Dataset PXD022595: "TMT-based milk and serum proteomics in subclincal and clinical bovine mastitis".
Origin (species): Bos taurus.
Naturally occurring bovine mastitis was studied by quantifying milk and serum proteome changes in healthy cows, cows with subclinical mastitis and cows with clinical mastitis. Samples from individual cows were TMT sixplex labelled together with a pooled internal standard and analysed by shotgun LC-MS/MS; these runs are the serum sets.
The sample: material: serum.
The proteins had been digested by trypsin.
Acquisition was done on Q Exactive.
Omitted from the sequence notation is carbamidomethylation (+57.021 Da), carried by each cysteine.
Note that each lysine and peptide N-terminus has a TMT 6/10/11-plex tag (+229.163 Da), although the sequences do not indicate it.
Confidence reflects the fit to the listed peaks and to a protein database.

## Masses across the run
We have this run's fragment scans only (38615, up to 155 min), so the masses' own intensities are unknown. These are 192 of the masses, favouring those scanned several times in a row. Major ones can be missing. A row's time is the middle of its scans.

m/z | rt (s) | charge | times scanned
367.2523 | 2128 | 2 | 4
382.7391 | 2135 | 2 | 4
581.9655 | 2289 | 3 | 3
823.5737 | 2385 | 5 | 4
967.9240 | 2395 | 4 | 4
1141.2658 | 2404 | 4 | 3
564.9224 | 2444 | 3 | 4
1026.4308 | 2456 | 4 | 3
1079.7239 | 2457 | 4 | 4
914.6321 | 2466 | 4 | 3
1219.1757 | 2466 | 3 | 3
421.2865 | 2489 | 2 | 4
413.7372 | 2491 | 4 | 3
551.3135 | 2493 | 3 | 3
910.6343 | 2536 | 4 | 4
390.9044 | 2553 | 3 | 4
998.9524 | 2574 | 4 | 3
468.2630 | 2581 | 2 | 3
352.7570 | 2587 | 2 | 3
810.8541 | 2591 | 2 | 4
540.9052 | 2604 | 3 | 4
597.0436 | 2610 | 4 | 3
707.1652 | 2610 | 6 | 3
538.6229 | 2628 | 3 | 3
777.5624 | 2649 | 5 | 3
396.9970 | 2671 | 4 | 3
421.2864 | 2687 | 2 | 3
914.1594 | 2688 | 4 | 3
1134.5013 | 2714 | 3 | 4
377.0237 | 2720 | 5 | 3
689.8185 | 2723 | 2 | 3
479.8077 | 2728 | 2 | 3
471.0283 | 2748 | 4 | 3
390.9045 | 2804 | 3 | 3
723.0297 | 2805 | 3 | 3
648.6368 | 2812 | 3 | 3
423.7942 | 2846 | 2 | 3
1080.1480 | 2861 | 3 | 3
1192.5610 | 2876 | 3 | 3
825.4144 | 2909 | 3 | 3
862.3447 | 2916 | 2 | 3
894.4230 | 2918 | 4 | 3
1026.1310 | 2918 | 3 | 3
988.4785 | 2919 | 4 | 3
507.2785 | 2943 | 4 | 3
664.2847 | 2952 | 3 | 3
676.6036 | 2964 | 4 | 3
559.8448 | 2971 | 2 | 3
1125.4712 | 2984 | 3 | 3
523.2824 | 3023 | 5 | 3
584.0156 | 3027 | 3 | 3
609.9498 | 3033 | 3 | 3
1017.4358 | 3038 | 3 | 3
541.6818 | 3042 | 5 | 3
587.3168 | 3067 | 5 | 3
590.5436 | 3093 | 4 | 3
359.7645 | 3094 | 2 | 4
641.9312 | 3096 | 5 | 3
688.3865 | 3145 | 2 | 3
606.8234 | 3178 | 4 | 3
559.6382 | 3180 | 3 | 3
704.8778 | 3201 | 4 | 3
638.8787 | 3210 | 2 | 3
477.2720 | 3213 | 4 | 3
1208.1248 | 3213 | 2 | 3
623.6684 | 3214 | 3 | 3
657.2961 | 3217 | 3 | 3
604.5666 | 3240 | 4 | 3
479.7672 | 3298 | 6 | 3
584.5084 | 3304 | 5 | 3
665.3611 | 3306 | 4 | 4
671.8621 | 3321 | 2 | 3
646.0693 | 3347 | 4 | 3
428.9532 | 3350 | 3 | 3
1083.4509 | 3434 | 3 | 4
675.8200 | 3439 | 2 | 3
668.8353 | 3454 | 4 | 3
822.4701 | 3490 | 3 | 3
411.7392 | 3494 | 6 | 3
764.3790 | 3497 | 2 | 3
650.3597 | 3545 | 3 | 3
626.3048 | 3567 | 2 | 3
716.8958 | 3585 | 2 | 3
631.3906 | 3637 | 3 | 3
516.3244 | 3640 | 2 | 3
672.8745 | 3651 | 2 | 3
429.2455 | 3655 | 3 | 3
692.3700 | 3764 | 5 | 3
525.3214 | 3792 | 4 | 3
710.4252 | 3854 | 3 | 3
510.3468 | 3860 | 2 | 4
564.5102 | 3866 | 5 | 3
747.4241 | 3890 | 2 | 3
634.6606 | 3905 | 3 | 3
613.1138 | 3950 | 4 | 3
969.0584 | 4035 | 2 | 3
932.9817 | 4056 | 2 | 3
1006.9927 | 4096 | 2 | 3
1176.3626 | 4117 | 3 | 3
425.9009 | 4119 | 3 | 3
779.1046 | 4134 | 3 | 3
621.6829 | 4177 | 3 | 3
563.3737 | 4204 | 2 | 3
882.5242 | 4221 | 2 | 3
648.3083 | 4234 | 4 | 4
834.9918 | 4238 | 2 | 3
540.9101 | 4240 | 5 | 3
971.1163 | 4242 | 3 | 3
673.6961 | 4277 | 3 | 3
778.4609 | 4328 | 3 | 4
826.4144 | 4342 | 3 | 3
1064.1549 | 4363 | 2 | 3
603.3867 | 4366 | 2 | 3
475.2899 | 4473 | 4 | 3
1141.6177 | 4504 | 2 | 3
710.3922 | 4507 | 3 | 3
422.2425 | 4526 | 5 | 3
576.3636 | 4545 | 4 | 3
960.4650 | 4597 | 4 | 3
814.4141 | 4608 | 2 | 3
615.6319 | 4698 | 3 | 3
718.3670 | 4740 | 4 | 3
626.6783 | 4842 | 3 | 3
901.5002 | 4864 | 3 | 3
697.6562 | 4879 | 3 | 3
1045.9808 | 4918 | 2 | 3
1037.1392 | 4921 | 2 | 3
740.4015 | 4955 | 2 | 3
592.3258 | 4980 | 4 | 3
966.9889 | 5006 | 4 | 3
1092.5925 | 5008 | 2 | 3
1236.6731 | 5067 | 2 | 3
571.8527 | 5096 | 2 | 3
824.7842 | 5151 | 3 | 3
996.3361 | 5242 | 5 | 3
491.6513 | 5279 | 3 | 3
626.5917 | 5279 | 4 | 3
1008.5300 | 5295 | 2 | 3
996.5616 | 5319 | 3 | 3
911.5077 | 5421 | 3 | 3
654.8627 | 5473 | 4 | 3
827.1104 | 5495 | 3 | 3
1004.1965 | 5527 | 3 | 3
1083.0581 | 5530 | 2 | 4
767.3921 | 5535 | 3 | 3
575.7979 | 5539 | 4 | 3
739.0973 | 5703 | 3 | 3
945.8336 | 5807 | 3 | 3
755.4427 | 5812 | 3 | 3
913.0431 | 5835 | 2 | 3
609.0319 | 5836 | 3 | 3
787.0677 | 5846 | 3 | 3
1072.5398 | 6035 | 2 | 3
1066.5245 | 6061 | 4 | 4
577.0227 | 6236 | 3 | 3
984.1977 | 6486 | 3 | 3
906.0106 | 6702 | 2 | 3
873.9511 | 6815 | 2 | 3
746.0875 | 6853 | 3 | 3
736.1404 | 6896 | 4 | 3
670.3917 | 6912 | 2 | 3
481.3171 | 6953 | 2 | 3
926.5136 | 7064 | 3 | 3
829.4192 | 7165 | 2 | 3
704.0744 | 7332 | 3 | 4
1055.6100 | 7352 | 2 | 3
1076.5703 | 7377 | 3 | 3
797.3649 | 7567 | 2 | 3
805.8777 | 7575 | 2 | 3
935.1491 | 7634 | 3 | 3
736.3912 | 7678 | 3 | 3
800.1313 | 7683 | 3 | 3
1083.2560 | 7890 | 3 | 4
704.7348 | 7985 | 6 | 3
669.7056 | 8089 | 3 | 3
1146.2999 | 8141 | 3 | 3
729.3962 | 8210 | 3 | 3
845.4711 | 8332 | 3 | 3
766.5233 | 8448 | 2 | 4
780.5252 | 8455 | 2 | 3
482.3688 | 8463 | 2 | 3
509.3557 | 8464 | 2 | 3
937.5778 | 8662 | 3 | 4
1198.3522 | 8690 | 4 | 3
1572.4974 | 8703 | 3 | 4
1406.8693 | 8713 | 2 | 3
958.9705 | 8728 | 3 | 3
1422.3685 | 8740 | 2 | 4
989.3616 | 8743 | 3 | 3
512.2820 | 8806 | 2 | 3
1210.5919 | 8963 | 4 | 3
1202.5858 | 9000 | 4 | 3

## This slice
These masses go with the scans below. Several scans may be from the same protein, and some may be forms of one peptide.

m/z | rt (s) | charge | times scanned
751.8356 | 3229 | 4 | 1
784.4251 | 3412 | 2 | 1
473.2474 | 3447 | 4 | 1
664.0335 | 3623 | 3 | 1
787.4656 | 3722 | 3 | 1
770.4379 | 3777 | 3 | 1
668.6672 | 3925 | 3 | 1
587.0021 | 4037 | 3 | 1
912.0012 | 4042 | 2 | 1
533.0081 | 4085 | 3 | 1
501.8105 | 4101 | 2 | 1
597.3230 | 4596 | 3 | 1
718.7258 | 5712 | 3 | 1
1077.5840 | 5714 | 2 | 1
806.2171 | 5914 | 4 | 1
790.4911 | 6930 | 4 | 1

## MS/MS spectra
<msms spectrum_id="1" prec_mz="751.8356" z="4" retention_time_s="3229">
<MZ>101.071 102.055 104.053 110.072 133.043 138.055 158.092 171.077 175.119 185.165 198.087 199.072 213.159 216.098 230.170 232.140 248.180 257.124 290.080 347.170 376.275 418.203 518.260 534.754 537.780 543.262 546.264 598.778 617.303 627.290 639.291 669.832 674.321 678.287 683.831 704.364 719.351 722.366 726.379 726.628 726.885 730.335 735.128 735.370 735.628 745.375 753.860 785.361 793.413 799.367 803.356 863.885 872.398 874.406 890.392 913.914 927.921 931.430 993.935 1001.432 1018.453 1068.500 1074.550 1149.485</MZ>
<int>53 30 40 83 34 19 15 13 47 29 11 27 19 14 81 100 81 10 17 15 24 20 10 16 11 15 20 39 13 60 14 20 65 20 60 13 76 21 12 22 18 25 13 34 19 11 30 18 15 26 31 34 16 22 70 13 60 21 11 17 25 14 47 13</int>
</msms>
Marked peaks:
m/z 175.119: y1 +R
m/z 232.140: y2 +G
m/z 347.170: y3 +D
m/z 418.203: y4 +A
m/z 546.264: y5 +Q
m/z 617.303: y6 +A
m/z 674.321: y7 +G
m/z 803.356: y8 +E
m/z 890.392: y9 +S
m/z 1018.453: y10 +Q
m/z 1149.485: y11 +M
m/z 639.291: y12²⁺ +Q
m/z 518.260: b2 +CQ
m/z 678.287: b3 +C
m/z 874.406: b5 +PV
m/z 931.430: b6 +G
m/z 1068.500: b7 +H
m/z 534.754: b7²⁺
m/z 598.778: b8²⁺ +Q
m/z 627.290: b9²⁺ +G
m/z 683.831: b10²⁺ +L
m/z 719.351: b11²⁺ +A
m/z 799.367: b12²⁺ +C
m/z 863.885: b13²⁺ +E
m/z 927.921: b14²⁺ +Q
m/z 158.092: y1-NH3
m/z 785.361: y8-H2O
m/z 872.398: y9-H2O
m/z 1001.432: y10-NH3
m/z 198.087: int QS-H2O
m/z 216.098: int QS
m/z 257.124: int GAQ
m/z 290.080: int CE
m/z 101.071: imm Q
m/z 102.055: imm E
m/z 104.053: imm M
m/z 110.072: imm H
m/z 133.043: imm C(cam)
m/z 230.170: whole tag
Interpretation: CQCPVGHQGLACEQMQSEGAQADGR selected as M+1, probability 99%

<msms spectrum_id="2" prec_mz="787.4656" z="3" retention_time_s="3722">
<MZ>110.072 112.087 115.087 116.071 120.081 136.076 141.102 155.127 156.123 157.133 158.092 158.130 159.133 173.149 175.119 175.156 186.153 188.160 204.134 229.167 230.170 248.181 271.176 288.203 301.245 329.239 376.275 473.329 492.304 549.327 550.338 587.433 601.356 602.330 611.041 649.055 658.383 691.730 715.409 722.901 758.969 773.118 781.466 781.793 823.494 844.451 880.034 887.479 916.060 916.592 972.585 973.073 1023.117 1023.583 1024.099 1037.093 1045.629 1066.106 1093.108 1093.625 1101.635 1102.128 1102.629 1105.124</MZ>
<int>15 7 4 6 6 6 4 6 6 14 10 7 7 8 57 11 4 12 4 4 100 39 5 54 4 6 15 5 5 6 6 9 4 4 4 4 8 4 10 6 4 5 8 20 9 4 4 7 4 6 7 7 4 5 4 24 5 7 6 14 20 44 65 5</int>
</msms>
Marked peaks:
m/z 175.119: y1 +R
m/z 288.203: y2 +L
m/z 602.330: y5 +ANE
m/z 715.409: y6 +L
m/z 844.451: y7 +E
m/z 601.356: y8²⁺ +K
m/z 658.383: y9²⁺ +N
m/z 722.901: y10²⁺ +E
m/z 887.479: y13²⁺ +VTE
m/z 587.433: b1 +K
m/z 916.592: b4 +VTE
m/z 1045.629: b5 +E
m/z 758.969: b7²⁺ +NK
m/z 823.494: b8²⁺ +E
m/z 880.034: b9²⁺ +L
m/z 1037.093: b12²⁺ +ANE
m/z 1093.625: b13²⁺ +L
m/z 158.092: y1-NH3
m/z 271.176: y2-NH3
m/z 781.466: p-H2O³⁺
m/z 781.793: p-NH3³⁺
m/z 112.087: imm R-NH3
m/z 230.170: whole tag
Interpretation: KVTEENKELANELR, probability 99%

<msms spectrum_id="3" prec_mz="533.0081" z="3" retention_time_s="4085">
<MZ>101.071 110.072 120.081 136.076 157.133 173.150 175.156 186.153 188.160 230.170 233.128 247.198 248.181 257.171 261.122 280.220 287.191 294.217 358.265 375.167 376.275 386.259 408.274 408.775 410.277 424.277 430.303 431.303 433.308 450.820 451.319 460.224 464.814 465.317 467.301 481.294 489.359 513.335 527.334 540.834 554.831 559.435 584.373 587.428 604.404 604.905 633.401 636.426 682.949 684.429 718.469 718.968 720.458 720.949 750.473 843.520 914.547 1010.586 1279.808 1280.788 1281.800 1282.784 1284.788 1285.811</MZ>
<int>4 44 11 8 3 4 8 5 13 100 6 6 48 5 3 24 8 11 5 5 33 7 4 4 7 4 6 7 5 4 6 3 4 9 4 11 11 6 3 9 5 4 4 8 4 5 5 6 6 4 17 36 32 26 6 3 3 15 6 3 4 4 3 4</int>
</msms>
Marked peaks:
m/z 376.275: y1 +K
m/z 489.359: y2 +L
m/z 636.426: y3 +F
m/z 750.473: y4 +N
m/z 1010.586: y6 +PY
m/z 587.428: b1 +K
m/z 294.217: b1²⁺
m/z 424.277: b3²⁺ +PY
m/z 481.294: b4²⁺ +N
m/z 554.831: b5²⁺ +F
m/z 358.265: y1-H2O
m/z 559.435: a1
m/z 527.334: p-NH3³⁺
m/z 120.081: imm F
m/z 136.076: imm Y
m/z 230.170: whole tag
Interpretation: KPYNFLK, probability 98%

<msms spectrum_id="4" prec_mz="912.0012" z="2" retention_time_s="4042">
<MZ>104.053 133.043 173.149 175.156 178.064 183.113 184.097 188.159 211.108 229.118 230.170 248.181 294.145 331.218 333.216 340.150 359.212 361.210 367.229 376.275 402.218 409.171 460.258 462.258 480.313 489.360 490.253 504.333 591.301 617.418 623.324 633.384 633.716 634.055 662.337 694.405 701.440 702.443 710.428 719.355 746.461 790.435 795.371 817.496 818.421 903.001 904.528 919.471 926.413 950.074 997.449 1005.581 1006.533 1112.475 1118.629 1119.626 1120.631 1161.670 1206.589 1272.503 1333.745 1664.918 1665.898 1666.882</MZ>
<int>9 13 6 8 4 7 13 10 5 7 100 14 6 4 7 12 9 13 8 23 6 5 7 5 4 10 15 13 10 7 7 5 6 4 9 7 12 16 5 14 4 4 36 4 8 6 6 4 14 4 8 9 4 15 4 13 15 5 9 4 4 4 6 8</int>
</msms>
Marked peaks:
m/z 376.275: y1 +K
m/z 504.333: y2 +Q
m/z 617.418: y3 +I
m/z 746.461: y4 +E
m/z 817.496: y5 +A
m/z 904.528: y6 +S
m/z 1005.581: y7 +T
m/z 1161.670: y9 +GV
m/z 1333.745: y11 +TA
m/z 361.210: b1 +M
m/z 490.253: b2 +E
m/z 591.301: b3 +T
m/z 662.337: b4 +A
m/z 719.355: b5 +G
m/z 818.421: b6 +V
m/z 919.471: b7 +T
m/z 1206.589: b10 +SAE
m/z 333.216: a1
m/z 462.258: a2
m/z 790.435: a6
m/z 903.001: p-H2O²⁺
m/z 104.053: imm M
m/z 230.170: whole tag
Interpretation: METAGVTSAEIQK, probability 99%

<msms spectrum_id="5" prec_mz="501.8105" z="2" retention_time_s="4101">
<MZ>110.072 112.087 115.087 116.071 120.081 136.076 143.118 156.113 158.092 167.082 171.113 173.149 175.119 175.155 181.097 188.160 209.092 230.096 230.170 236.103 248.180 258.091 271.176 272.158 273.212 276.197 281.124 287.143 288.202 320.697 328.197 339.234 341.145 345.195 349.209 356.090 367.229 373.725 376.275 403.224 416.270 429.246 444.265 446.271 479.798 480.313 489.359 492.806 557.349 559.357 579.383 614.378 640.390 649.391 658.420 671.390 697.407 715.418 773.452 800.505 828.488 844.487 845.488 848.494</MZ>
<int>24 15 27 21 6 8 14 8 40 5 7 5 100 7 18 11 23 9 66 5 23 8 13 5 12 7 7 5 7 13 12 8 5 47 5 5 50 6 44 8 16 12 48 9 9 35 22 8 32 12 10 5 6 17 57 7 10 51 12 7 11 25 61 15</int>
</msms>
Marked peaks:
m/z 175.119: y1 +R
m/z 288.202: y2 +L
m/z 446.271: y4 +TG
m/z 559.357: y5 +L
m/z 658.420: y6 +V
m/z 345.195: b1 +D
m/z 444.265: b2 +V
m/z 557.349: b3 +L
m/z 715.418: b5 +TG
m/z 158.092: y1-NH3
m/z 271.176: y2-NH3
m/z 328.197: y3-NH3
m/z 429.246: y4-NH3
m/z 640.390: b4-H2O
m/z 697.407: b5-H2O
m/z 416.270: a2
m/z 492.806: p-H2O²⁺
m/z 143.118: int GL-CO
m/z 171.113: int GL
m/z 272.158: int LTG
m/z 112.087: imm R-NH3
m/z 230.170: whole tag
Interpretation: DVLTGLR, probability 98%

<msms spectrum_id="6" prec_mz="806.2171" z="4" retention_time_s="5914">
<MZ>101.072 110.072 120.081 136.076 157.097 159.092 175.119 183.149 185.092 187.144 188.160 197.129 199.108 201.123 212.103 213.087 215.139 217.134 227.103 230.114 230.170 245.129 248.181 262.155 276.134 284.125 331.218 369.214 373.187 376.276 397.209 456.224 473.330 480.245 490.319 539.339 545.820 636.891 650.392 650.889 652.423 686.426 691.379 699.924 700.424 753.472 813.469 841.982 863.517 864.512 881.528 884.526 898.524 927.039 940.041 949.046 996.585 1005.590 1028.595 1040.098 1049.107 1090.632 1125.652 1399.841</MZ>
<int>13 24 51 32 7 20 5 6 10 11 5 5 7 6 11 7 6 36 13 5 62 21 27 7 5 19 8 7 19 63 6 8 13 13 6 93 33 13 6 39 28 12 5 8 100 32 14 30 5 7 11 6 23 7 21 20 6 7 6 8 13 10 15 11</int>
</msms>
Marked peaks:
m/z 376.276: y1 +K
m/z 539.339: y2 +Y
m/z 652.423: y3 +L
m/z 753.472: y4 +T
m/z 881.528: y5 +Q
m/z 1028.595: y6 +F
m/z 1125.652: y7 +P
m/z 331.218: b1 +T
m/z 1090.632: b5
m/z 545.820: b5²⁺
m/z 650.889: b7²⁺ +PI
m/z 1399.841: b8 +V
m/z 700.424: b8²⁺
m/z 813.469: b10²⁺ +PE
m/z 841.982: b11²⁺ +G
m/z 898.524: b12²⁺ +L
m/z 949.046: b13²⁺ +T
m/z 1005.590: b14²⁺ +L
m/z 1049.107: b15²⁺ +S
m/z 863.517: y5-H2O
m/z 864.512: y5-NH3
m/z 940.041: b13-H2O²⁺
m/z 996.585: b14-H2O²⁺
m/z 1040.098: b15-H2O²⁺
m/z 157.097: int SP-CO
m/z 185.092: int SP
m/z 187.144: int LT-CO
m/z 197.129: int VP
m/z 199.108: int PE-CO
m/z 201.123: int LS
m/z 212.103: int QT-H2O
m/z 215.139: int LT
m/z 217.134: int PF-CO
m/z 227.103: int PE
m/z 230.114: int QT
m/z 245.129: int PF
m/z 276.134: int FQ
m/z 284.125: int PEG
m/z 373.187: int PFQ
m/z 397.209: int PEGL
m/z 101.072: imm Q
m/z 120.081: imm F
m/z 136.076: imm Y
m/z 230.170: whole tag
Interpretation: TECLKPIVPEGLTLSPFQTLYK, probability 99%

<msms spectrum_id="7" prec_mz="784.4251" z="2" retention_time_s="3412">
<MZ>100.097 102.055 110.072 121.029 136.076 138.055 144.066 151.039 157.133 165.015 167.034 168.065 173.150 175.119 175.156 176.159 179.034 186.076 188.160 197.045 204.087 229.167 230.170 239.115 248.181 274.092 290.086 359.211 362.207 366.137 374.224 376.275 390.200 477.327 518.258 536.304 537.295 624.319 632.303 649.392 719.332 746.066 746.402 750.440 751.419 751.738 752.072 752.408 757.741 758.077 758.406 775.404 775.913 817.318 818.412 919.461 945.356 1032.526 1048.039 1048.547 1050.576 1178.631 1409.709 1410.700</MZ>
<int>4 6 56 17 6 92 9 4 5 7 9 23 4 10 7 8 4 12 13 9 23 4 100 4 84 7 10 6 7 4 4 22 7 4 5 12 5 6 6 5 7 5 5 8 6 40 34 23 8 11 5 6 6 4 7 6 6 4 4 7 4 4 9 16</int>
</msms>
Marked peaks:
m/z 376.275: y1 +K
m/z 536.304: y2 +C
m/z 649.392: y3 +I
m/z 750.440: y4 +T
m/z 1050.576: y7 +NSV
m/z 1178.631: y8 +Q
m/z 390.200: b1 +C
m/z 518.258: b2 +Q
m/z 632.303: b3 +N
m/z 719.332: b4 +S
m/z 818.412: b5 +V
m/z 919.461: b6 +T
m/z 1032.526: b7 +I
m/z 362.207: a1
m/z 775.404: p-H2O²⁺
m/z 775.913: p-NH3²⁺
m/z 230.170: whole tag
Interpretation: CQNSVTICK, probability 90%

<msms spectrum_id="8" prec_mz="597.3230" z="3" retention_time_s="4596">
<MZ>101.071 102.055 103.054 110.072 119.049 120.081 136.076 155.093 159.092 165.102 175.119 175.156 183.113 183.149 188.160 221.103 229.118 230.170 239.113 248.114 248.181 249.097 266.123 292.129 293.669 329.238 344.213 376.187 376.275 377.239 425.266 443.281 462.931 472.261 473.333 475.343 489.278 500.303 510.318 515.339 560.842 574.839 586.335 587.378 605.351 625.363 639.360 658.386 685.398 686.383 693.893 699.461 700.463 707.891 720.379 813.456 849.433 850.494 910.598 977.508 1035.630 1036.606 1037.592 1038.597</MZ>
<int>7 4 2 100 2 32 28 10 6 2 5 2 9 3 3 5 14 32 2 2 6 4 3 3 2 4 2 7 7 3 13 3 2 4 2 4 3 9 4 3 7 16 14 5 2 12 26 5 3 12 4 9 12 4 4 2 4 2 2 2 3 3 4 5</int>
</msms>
Marked peaks:
m/z 175.119: y1 +R
m/z 489.278: y5
m/z 586.335: y6 +P
m/z 293.669: y6²⁺
m/z 685.398: y7 +V
m/z 813.456: y8 +Q
m/z 344.213: b1 +N
m/z 443.281: b2 +V
m/z 500.303: b3 +G
m/z 686.383: b4 +W
m/z 977.508: b6 +YQ
m/z 658.386: a4
m/z 101.071: imm Q
m/z 136.076: imm Y
m/z 159.092: imm W
m/z 230.170: whole tag
Interpretation: NVGWYQQVPGSGLR, probability 99%

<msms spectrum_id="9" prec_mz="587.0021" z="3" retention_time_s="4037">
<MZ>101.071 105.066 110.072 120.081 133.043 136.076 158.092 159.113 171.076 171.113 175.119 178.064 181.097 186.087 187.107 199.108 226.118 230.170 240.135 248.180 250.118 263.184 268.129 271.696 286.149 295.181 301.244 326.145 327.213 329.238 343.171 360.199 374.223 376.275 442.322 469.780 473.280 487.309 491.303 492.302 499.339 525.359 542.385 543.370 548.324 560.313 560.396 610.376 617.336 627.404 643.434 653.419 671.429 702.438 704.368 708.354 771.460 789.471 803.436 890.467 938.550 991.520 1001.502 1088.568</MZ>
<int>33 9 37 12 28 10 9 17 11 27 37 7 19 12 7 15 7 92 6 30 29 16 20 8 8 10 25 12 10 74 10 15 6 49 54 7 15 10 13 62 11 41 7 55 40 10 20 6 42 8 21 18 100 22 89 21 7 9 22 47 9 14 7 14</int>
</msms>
Marked peaks:
m/z 175.119: y1 +R
m/z 360.199: y3 +GQ
m/z 473.280: y4 +L
m/z 560.313: y5 +S
m/z 991.520: y10
m/z 1088.568: y11 +P
m/z 329.238: b1 +V
m/z 442.322: b2 +L
m/z 543.370: b3 +T
m/z 671.429: b4 +Q
m/z 158.092: y1-NH3
m/z 286.149: y2-NH3
m/z 343.171: y3-NH3
m/z 525.359: b3-H2O
m/z 653.419: b4-H2O
m/z 301.244: a1
m/z 643.434: a4
m/z 101.071: imm Q
m/z 230.170: whole tag
Interpretation: VLTQPSSVSASLGQR, probability 99%

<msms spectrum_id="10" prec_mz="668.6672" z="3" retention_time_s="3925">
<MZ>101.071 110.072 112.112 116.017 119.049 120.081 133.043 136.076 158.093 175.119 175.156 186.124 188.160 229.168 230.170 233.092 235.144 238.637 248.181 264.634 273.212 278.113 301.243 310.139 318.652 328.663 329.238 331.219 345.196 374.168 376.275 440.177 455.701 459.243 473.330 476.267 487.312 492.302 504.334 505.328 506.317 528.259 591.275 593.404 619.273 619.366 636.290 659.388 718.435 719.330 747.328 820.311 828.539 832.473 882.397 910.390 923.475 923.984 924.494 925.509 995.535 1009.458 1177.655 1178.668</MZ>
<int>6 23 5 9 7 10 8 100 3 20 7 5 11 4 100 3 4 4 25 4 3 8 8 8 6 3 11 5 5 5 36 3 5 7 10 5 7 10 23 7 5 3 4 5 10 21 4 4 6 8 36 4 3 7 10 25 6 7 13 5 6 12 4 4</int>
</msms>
Marked peaks:
m/z 376.275: y1 +K
m/z 504.334: y2 +Q
m/z 619.366: y3 +D
m/z 718.435: y4 +V
m/z 832.473: y5 +N
m/z 995.535: y6 +Y
m/z 345.196: b1 +D
m/z 459.243: b2 +N
m/z 619.273: b3 +C
m/z 747.328: b4 +Q
m/z 910.390: b5 +Y
m/z 1009.458: b6 +V
m/z 487.312: y2-NH3
m/z 591.275: a3
m/z 719.330: a4
m/z 882.397: a5
m/z 278.113: int YN
m/z 101.071: imm Q
m/z 133.043: imm C(cam)
m/z 136.076: imm Y
m/z 230.170: whole tag
Interpretation: DNCQYVYNVDQK, probability 99%

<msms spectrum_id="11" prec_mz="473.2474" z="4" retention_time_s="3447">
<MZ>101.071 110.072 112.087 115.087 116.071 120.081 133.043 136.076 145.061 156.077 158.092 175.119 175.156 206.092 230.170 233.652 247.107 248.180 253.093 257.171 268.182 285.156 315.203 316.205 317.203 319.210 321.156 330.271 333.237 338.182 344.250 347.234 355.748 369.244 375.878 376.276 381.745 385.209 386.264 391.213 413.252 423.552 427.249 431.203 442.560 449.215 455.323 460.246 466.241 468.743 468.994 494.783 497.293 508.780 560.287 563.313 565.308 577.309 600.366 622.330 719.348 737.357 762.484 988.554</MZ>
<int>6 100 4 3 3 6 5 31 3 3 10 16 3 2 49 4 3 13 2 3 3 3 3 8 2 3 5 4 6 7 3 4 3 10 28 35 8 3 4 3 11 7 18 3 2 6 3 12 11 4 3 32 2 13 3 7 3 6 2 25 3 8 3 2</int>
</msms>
Marked peaks:
m/z 175.119: y1 +R
m/z 338.182: y2 +Y
m/z 466.241: y3 +Q
m/z 565.308: y4 +V
m/z 622.330: y5 +G
m/z 737.357: y6 +N[Deamidated]
m/z 347.234: b4²⁺
m/z 427.249: b5²⁺ +C
m/z 508.780: b6²⁺ +Y
m/z 577.309: b7²⁺ +H
m/z 385.209: b7³⁺
m/z 423.552: b8³⁺ +N[Deamidated]
m/z 442.560: b9³⁺ +G
m/z 158.092: y1-NH3
m/z 321.156: y2-NH3
m/z 449.215: y3-NH3
m/z 233.652: b2-NH3²⁺
m/z 468.743: p-H2O⁴⁺
m/z 468.994: p-NH3⁴⁺
m/z 253.093: int HN[Deamidated]
m/z 285.156: int GVQ
m/z 101.071: imm Q
m/z 110.072: imm H
m/z 112.087: imm R-NH3
m/z 133.043: imm C(cam)
m/z 136.076: imm Y
m/z 230.170: whole tag
Interpretation: RPPLCYHN[Deamidated]GVQYR, probability 99%

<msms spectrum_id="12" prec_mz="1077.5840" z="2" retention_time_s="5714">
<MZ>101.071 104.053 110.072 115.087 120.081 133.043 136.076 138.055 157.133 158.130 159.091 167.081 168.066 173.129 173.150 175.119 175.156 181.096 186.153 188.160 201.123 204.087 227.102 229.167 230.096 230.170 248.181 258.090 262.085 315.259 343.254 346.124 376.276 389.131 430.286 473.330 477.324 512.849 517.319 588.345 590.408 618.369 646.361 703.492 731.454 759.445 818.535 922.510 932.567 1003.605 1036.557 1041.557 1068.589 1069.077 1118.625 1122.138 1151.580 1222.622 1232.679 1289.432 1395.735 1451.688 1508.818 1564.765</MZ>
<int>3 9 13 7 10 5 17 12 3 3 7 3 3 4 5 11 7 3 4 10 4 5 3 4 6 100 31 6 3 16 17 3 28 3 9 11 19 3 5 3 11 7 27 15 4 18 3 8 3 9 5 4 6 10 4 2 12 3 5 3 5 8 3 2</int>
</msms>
Marked peaks:
m/z 376.276: y1 +K
m/z 477.324: y2 +T
m/z 590.408: y3 +L
m/z 703.492: y4 +L
m/z 932.567: y6 +ND
m/z 1003.605: y7 +A
m/z 1118.625: y8 +D
m/z 1232.679: y9 +N
m/z 1395.735: y10 +Y
m/z 1508.818: y11 +I
m/z 343.254: b1 +I
m/z 430.286: b2 +S
m/z 517.319: b3 +S
m/z 646.361: b4 +E
m/z 759.445: b5 +I
m/z 922.510: b6 +Y
m/z 1036.557: b7 +N
m/z 1151.580: b8 +D
m/z 1222.622: b9 +A
m/z 1451.688: b11 +ND
m/z 1564.765: b12 +L
m/z 315.259: a1
m/z 618.369: a4
m/z 731.454: a5
m/z 1068.589: p-H2O²⁺
m/z 1069.077: p-NH3²⁺
m/z 136.076: imm Y
m/z 230.170: whole tag
Interpretation: ISSEIYNDANDLLTK, probability 99%

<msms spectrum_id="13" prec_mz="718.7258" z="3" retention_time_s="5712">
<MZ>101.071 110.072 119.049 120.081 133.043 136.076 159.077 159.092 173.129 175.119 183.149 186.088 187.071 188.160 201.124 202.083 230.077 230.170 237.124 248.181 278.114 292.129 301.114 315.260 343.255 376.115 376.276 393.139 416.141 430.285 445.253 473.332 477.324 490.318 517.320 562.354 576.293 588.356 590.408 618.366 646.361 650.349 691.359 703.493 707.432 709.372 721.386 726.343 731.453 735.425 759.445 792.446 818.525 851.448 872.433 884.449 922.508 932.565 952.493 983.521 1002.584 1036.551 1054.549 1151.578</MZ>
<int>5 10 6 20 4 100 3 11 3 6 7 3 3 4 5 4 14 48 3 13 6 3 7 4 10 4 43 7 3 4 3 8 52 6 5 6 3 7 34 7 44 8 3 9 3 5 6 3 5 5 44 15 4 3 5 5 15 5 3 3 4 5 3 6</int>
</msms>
The same neutral mass as scan 12, in a different charge state and at about the same time. The peaks in common include that scan's b6, b7, b8, y1, y2, y3, y4 and y6.
Marked peaks:
m/z 376.276: y1 +K
m/z 477.324: y2 +T
m/z 590.408: y3 +L
m/z 703.493: y4 +L
m/z 818.525: y5 +D
m/z 932.565: y6 +N
m/z 343.255: b1 +I
m/z 430.285: b2 +S
m/z 517.320: b3 +S
m/z 646.361: b4 +E
m/z 759.445: b5 +I
m/z 922.508: b6 +Y
m/z 1036.551: b7 +N
m/z 1151.578: b8 +D
m/z 315.260: a1
m/z 618.366: a4
m/z 731.453: a5
m/z 159.077: int DA-CO
m/z 186.088: int AN
m/z 187.071: int DA
m/z 202.083: int ND-CO
m/z 230.077: int ND
m/z 278.114: int YN
m/z 301.114: int NDA
m/z 393.139: int YND
m/z 416.141: int DAND
m/z 136.076: imm Y
m/z 230.170: whole tag
Interpretation: ISSEIYNDANDLLTK, probability 99%

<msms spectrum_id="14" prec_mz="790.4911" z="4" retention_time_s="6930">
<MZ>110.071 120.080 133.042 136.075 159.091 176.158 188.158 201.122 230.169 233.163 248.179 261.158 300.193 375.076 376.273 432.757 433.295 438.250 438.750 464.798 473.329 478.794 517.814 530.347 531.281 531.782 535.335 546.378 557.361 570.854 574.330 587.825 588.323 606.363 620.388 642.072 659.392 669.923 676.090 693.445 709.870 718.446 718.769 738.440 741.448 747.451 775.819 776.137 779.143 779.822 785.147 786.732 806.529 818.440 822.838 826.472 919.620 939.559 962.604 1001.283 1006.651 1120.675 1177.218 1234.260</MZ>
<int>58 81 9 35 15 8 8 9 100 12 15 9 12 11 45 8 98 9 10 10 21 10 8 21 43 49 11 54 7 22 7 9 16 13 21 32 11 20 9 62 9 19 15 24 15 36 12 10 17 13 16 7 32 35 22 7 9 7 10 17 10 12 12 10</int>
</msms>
Marked peaks:
m/z 376.273: y1 +K
m/z 433.295: y2 +G
m/z 546.378: y3 +L
m/z 693.445: y4 +F
m/z 806.529: y5 +I
m/z 919.620: y6 +I
m/z 1006.651: y7 +S
m/z 300.193: b3²⁺ +VNR
m/z 478.794: b6²⁺ +PFL
m/z 535.335: b7²⁺ +I
m/z 570.854: b8²⁺ +A
m/z 620.388: b9²⁺ +V
m/z 669.923: b10²⁺ +V
m/z 962.604: b13²⁺ +LKD
m/z 642.072: b13³⁺
m/z 718.446: b15³⁺ +TQ
m/z 1120.675: b16²⁺ +S
m/z 747.451: b16³⁺
m/z 1177.218: b17²⁺ +I
m/z 785.147: b17³⁺
m/z 822.838: b18³⁺ +I
m/z 826.472: b5-NH3
m/z 939.559: b6-NH3
m/z 201.122: int SI
m/z 233.163: int FL-CO
m/z 261.158: int FL
m/z 120.080: imm F
m/z 230.169: whole tag
Interpretation: VNRPFLIAVVLKDTQSIIFLGK, probability 90%

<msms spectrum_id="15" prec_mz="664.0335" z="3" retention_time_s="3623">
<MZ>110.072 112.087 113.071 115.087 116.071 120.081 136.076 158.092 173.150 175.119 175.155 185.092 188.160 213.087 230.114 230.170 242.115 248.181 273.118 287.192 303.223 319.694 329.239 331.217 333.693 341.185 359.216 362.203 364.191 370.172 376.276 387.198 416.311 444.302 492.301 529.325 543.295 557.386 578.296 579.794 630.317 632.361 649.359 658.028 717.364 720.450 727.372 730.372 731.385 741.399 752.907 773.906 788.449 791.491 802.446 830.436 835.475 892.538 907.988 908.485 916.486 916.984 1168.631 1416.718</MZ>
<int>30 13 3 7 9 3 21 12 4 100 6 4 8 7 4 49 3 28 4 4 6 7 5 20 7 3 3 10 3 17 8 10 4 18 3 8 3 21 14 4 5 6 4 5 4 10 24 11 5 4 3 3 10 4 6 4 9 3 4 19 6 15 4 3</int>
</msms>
Marked peaks:
m/z 175.119: y1 +R
m/z 387.198: y3 +PD
m/z 543.295: y5 +GV
m/z 630.317: y6 +S
m/z 727.372: y7 +P
m/z 364.191: y7²⁺
m/z 717.364: y13²⁺
m/z 773.906: y14²⁺ +I
m/z 331.217: b1 +T
m/z 444.302: b2 +I
m/z 557.386: b3 +I
m/z 720.450: b4 +Y
m/z 158.092: y1-NH3
m/z 273.118: y2-NH3
m/z 370.172: y3-NH3
m/z 303.223: a1
m/z 416.311: a2
m/z 658.028: p-H2O³⁺
m/z 185.092: int PS
m/z 213.087: int PD
m/z 242.115: int PSG
m/z 112.087: imm R-NH3
m/z 136.076: imm Y
m/z 230.170: whole tag
Interpretation: TIIYGSSRRPSGVPDR, probability 90%

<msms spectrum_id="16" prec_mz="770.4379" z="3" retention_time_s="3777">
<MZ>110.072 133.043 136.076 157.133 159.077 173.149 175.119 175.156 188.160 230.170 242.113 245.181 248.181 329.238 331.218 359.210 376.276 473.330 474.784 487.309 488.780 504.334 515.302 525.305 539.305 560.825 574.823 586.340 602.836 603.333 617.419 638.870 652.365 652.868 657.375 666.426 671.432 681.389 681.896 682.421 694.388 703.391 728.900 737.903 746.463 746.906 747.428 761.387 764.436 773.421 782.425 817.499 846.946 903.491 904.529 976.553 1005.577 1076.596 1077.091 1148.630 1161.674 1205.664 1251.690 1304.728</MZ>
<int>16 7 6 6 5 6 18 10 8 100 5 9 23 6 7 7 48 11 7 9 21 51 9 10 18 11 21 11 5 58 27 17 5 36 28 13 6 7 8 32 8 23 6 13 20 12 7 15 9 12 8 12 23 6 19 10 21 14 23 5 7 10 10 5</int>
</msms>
Against scan 4, the neutral mass is about 486.30 Da heavier. Shared peaks include that scan's y1, y2, y3, y4, y5, y6, y7 and y9. Moved by the same mass: scan 4's b2 to 976.553 (b4 here), b4 to 1148.630 (b6 here), b5 to 1205.664 (b7 here), b6 to 1304.728 (b8 here).
Marked peaks:
m/z 376.276: y1 +K
m/z 504.334: y2 +Q
m/z 617.419: y3 +I
m/z 746.463: y4 +E
m/z 817.499: y5 +A
m/z 904.529: y6 +S
m/z 1005.577: y7 +T
m/z 1161.674: y9 +GV
m/z 359.210: b1 +E
m/z 976.553: b4 +KME
m/z 488.780: b4²⁺
m/z 539.305: b5²⁺ +T
m/z 1148.630: b6 +A
m/z 574.823: b6²⁺
m/z 1205.664: b7 +G
m/z 603.333: b7²⁺
m/z 1304.728: b8 +V
m/z 652.868: b8²⁺
m/z 703.391: b9²⁺ +T
m/z 746.906: b10²⁺ +S
m/z 782.425: b11²⁺ +A
m/z 846.946: b12²⁺ +E
m/z 903.491: b13²⁺ +I
m/z 487.309: y2-NH3
m/z 694.388: b9-H2O²⁺
m/z 737.903: b10-H2O²⁺
m/z 773.421: b11-H2O²⁺
m/z 331.218: a1
m/z 764.436: p-H2O³⁺
m/z 159.077: int SA
m/z 230.170: whole tag
Interpretation: EKMETAGVTSAEIQK, probability 99%

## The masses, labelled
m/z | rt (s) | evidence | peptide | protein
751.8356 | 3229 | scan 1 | CQCPVGHQGLACEQMQSEGAQADGR selected as M+1 | C8A
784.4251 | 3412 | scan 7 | CQNSVTICK | THBS1
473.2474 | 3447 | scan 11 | RPPLCYHN[Deamidated]GVQYR | THBS1
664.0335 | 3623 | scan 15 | TIIYGSSRRPSGVPDR | a variant or close relative of IGL@
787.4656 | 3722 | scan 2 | KVTEENKELANELR | THBS1
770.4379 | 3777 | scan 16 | EKMETAGVTSAEIQK | C8A
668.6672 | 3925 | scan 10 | DNCQYVYNVDQK | THBS1
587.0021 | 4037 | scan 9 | VLTQPSSVSASLGQR | a variant or close relative of IGL@
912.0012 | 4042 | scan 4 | METAGVTSAEIQK | C8A
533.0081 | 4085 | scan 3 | KPYNFLK | C8A
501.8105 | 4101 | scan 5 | DVLTGLR | C6
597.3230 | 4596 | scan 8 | NVGWYQQVPGSGLR | IGL@
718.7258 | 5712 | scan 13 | ISSEIYNDANDLLTK | C8A
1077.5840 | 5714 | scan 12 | ISSEIYNDANDLLTK | C8A
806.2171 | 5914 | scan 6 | TECLKPIVPEGLTLSPFQTLYK | C6
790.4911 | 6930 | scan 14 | VNRPFLIAVVLKDTQSIIFLGK | SERPINA3-2 (or a close relative)

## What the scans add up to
- Scans 1, 3, 4, 12, 13 and 16: 5 peptides of Complement component 8, alpha polypeptide (C8A, Q2KIH5). These scans cover residues 211-217, 228-242, 363-377 and 522-546 of its 589 residues.
- Scans 2, 7, 10 and 11: 4 peptides of Thrombospondin-1 (THBS1, Q28178). These scans cover residues 300-326, 341-349 and 811-822 of its 1170 residues.
- Scans 5 and 6: 2 peptides of Complement component C6 (C6, Q29RU4). These scans cover residues 702-723 and 764-770 of its 932 residues.
- Scans 8, 9 and 15: 3 peptides of Immunoglobulin light chain, lambda gene cluster (IGL@, Q1RMN8) or of its close relatives.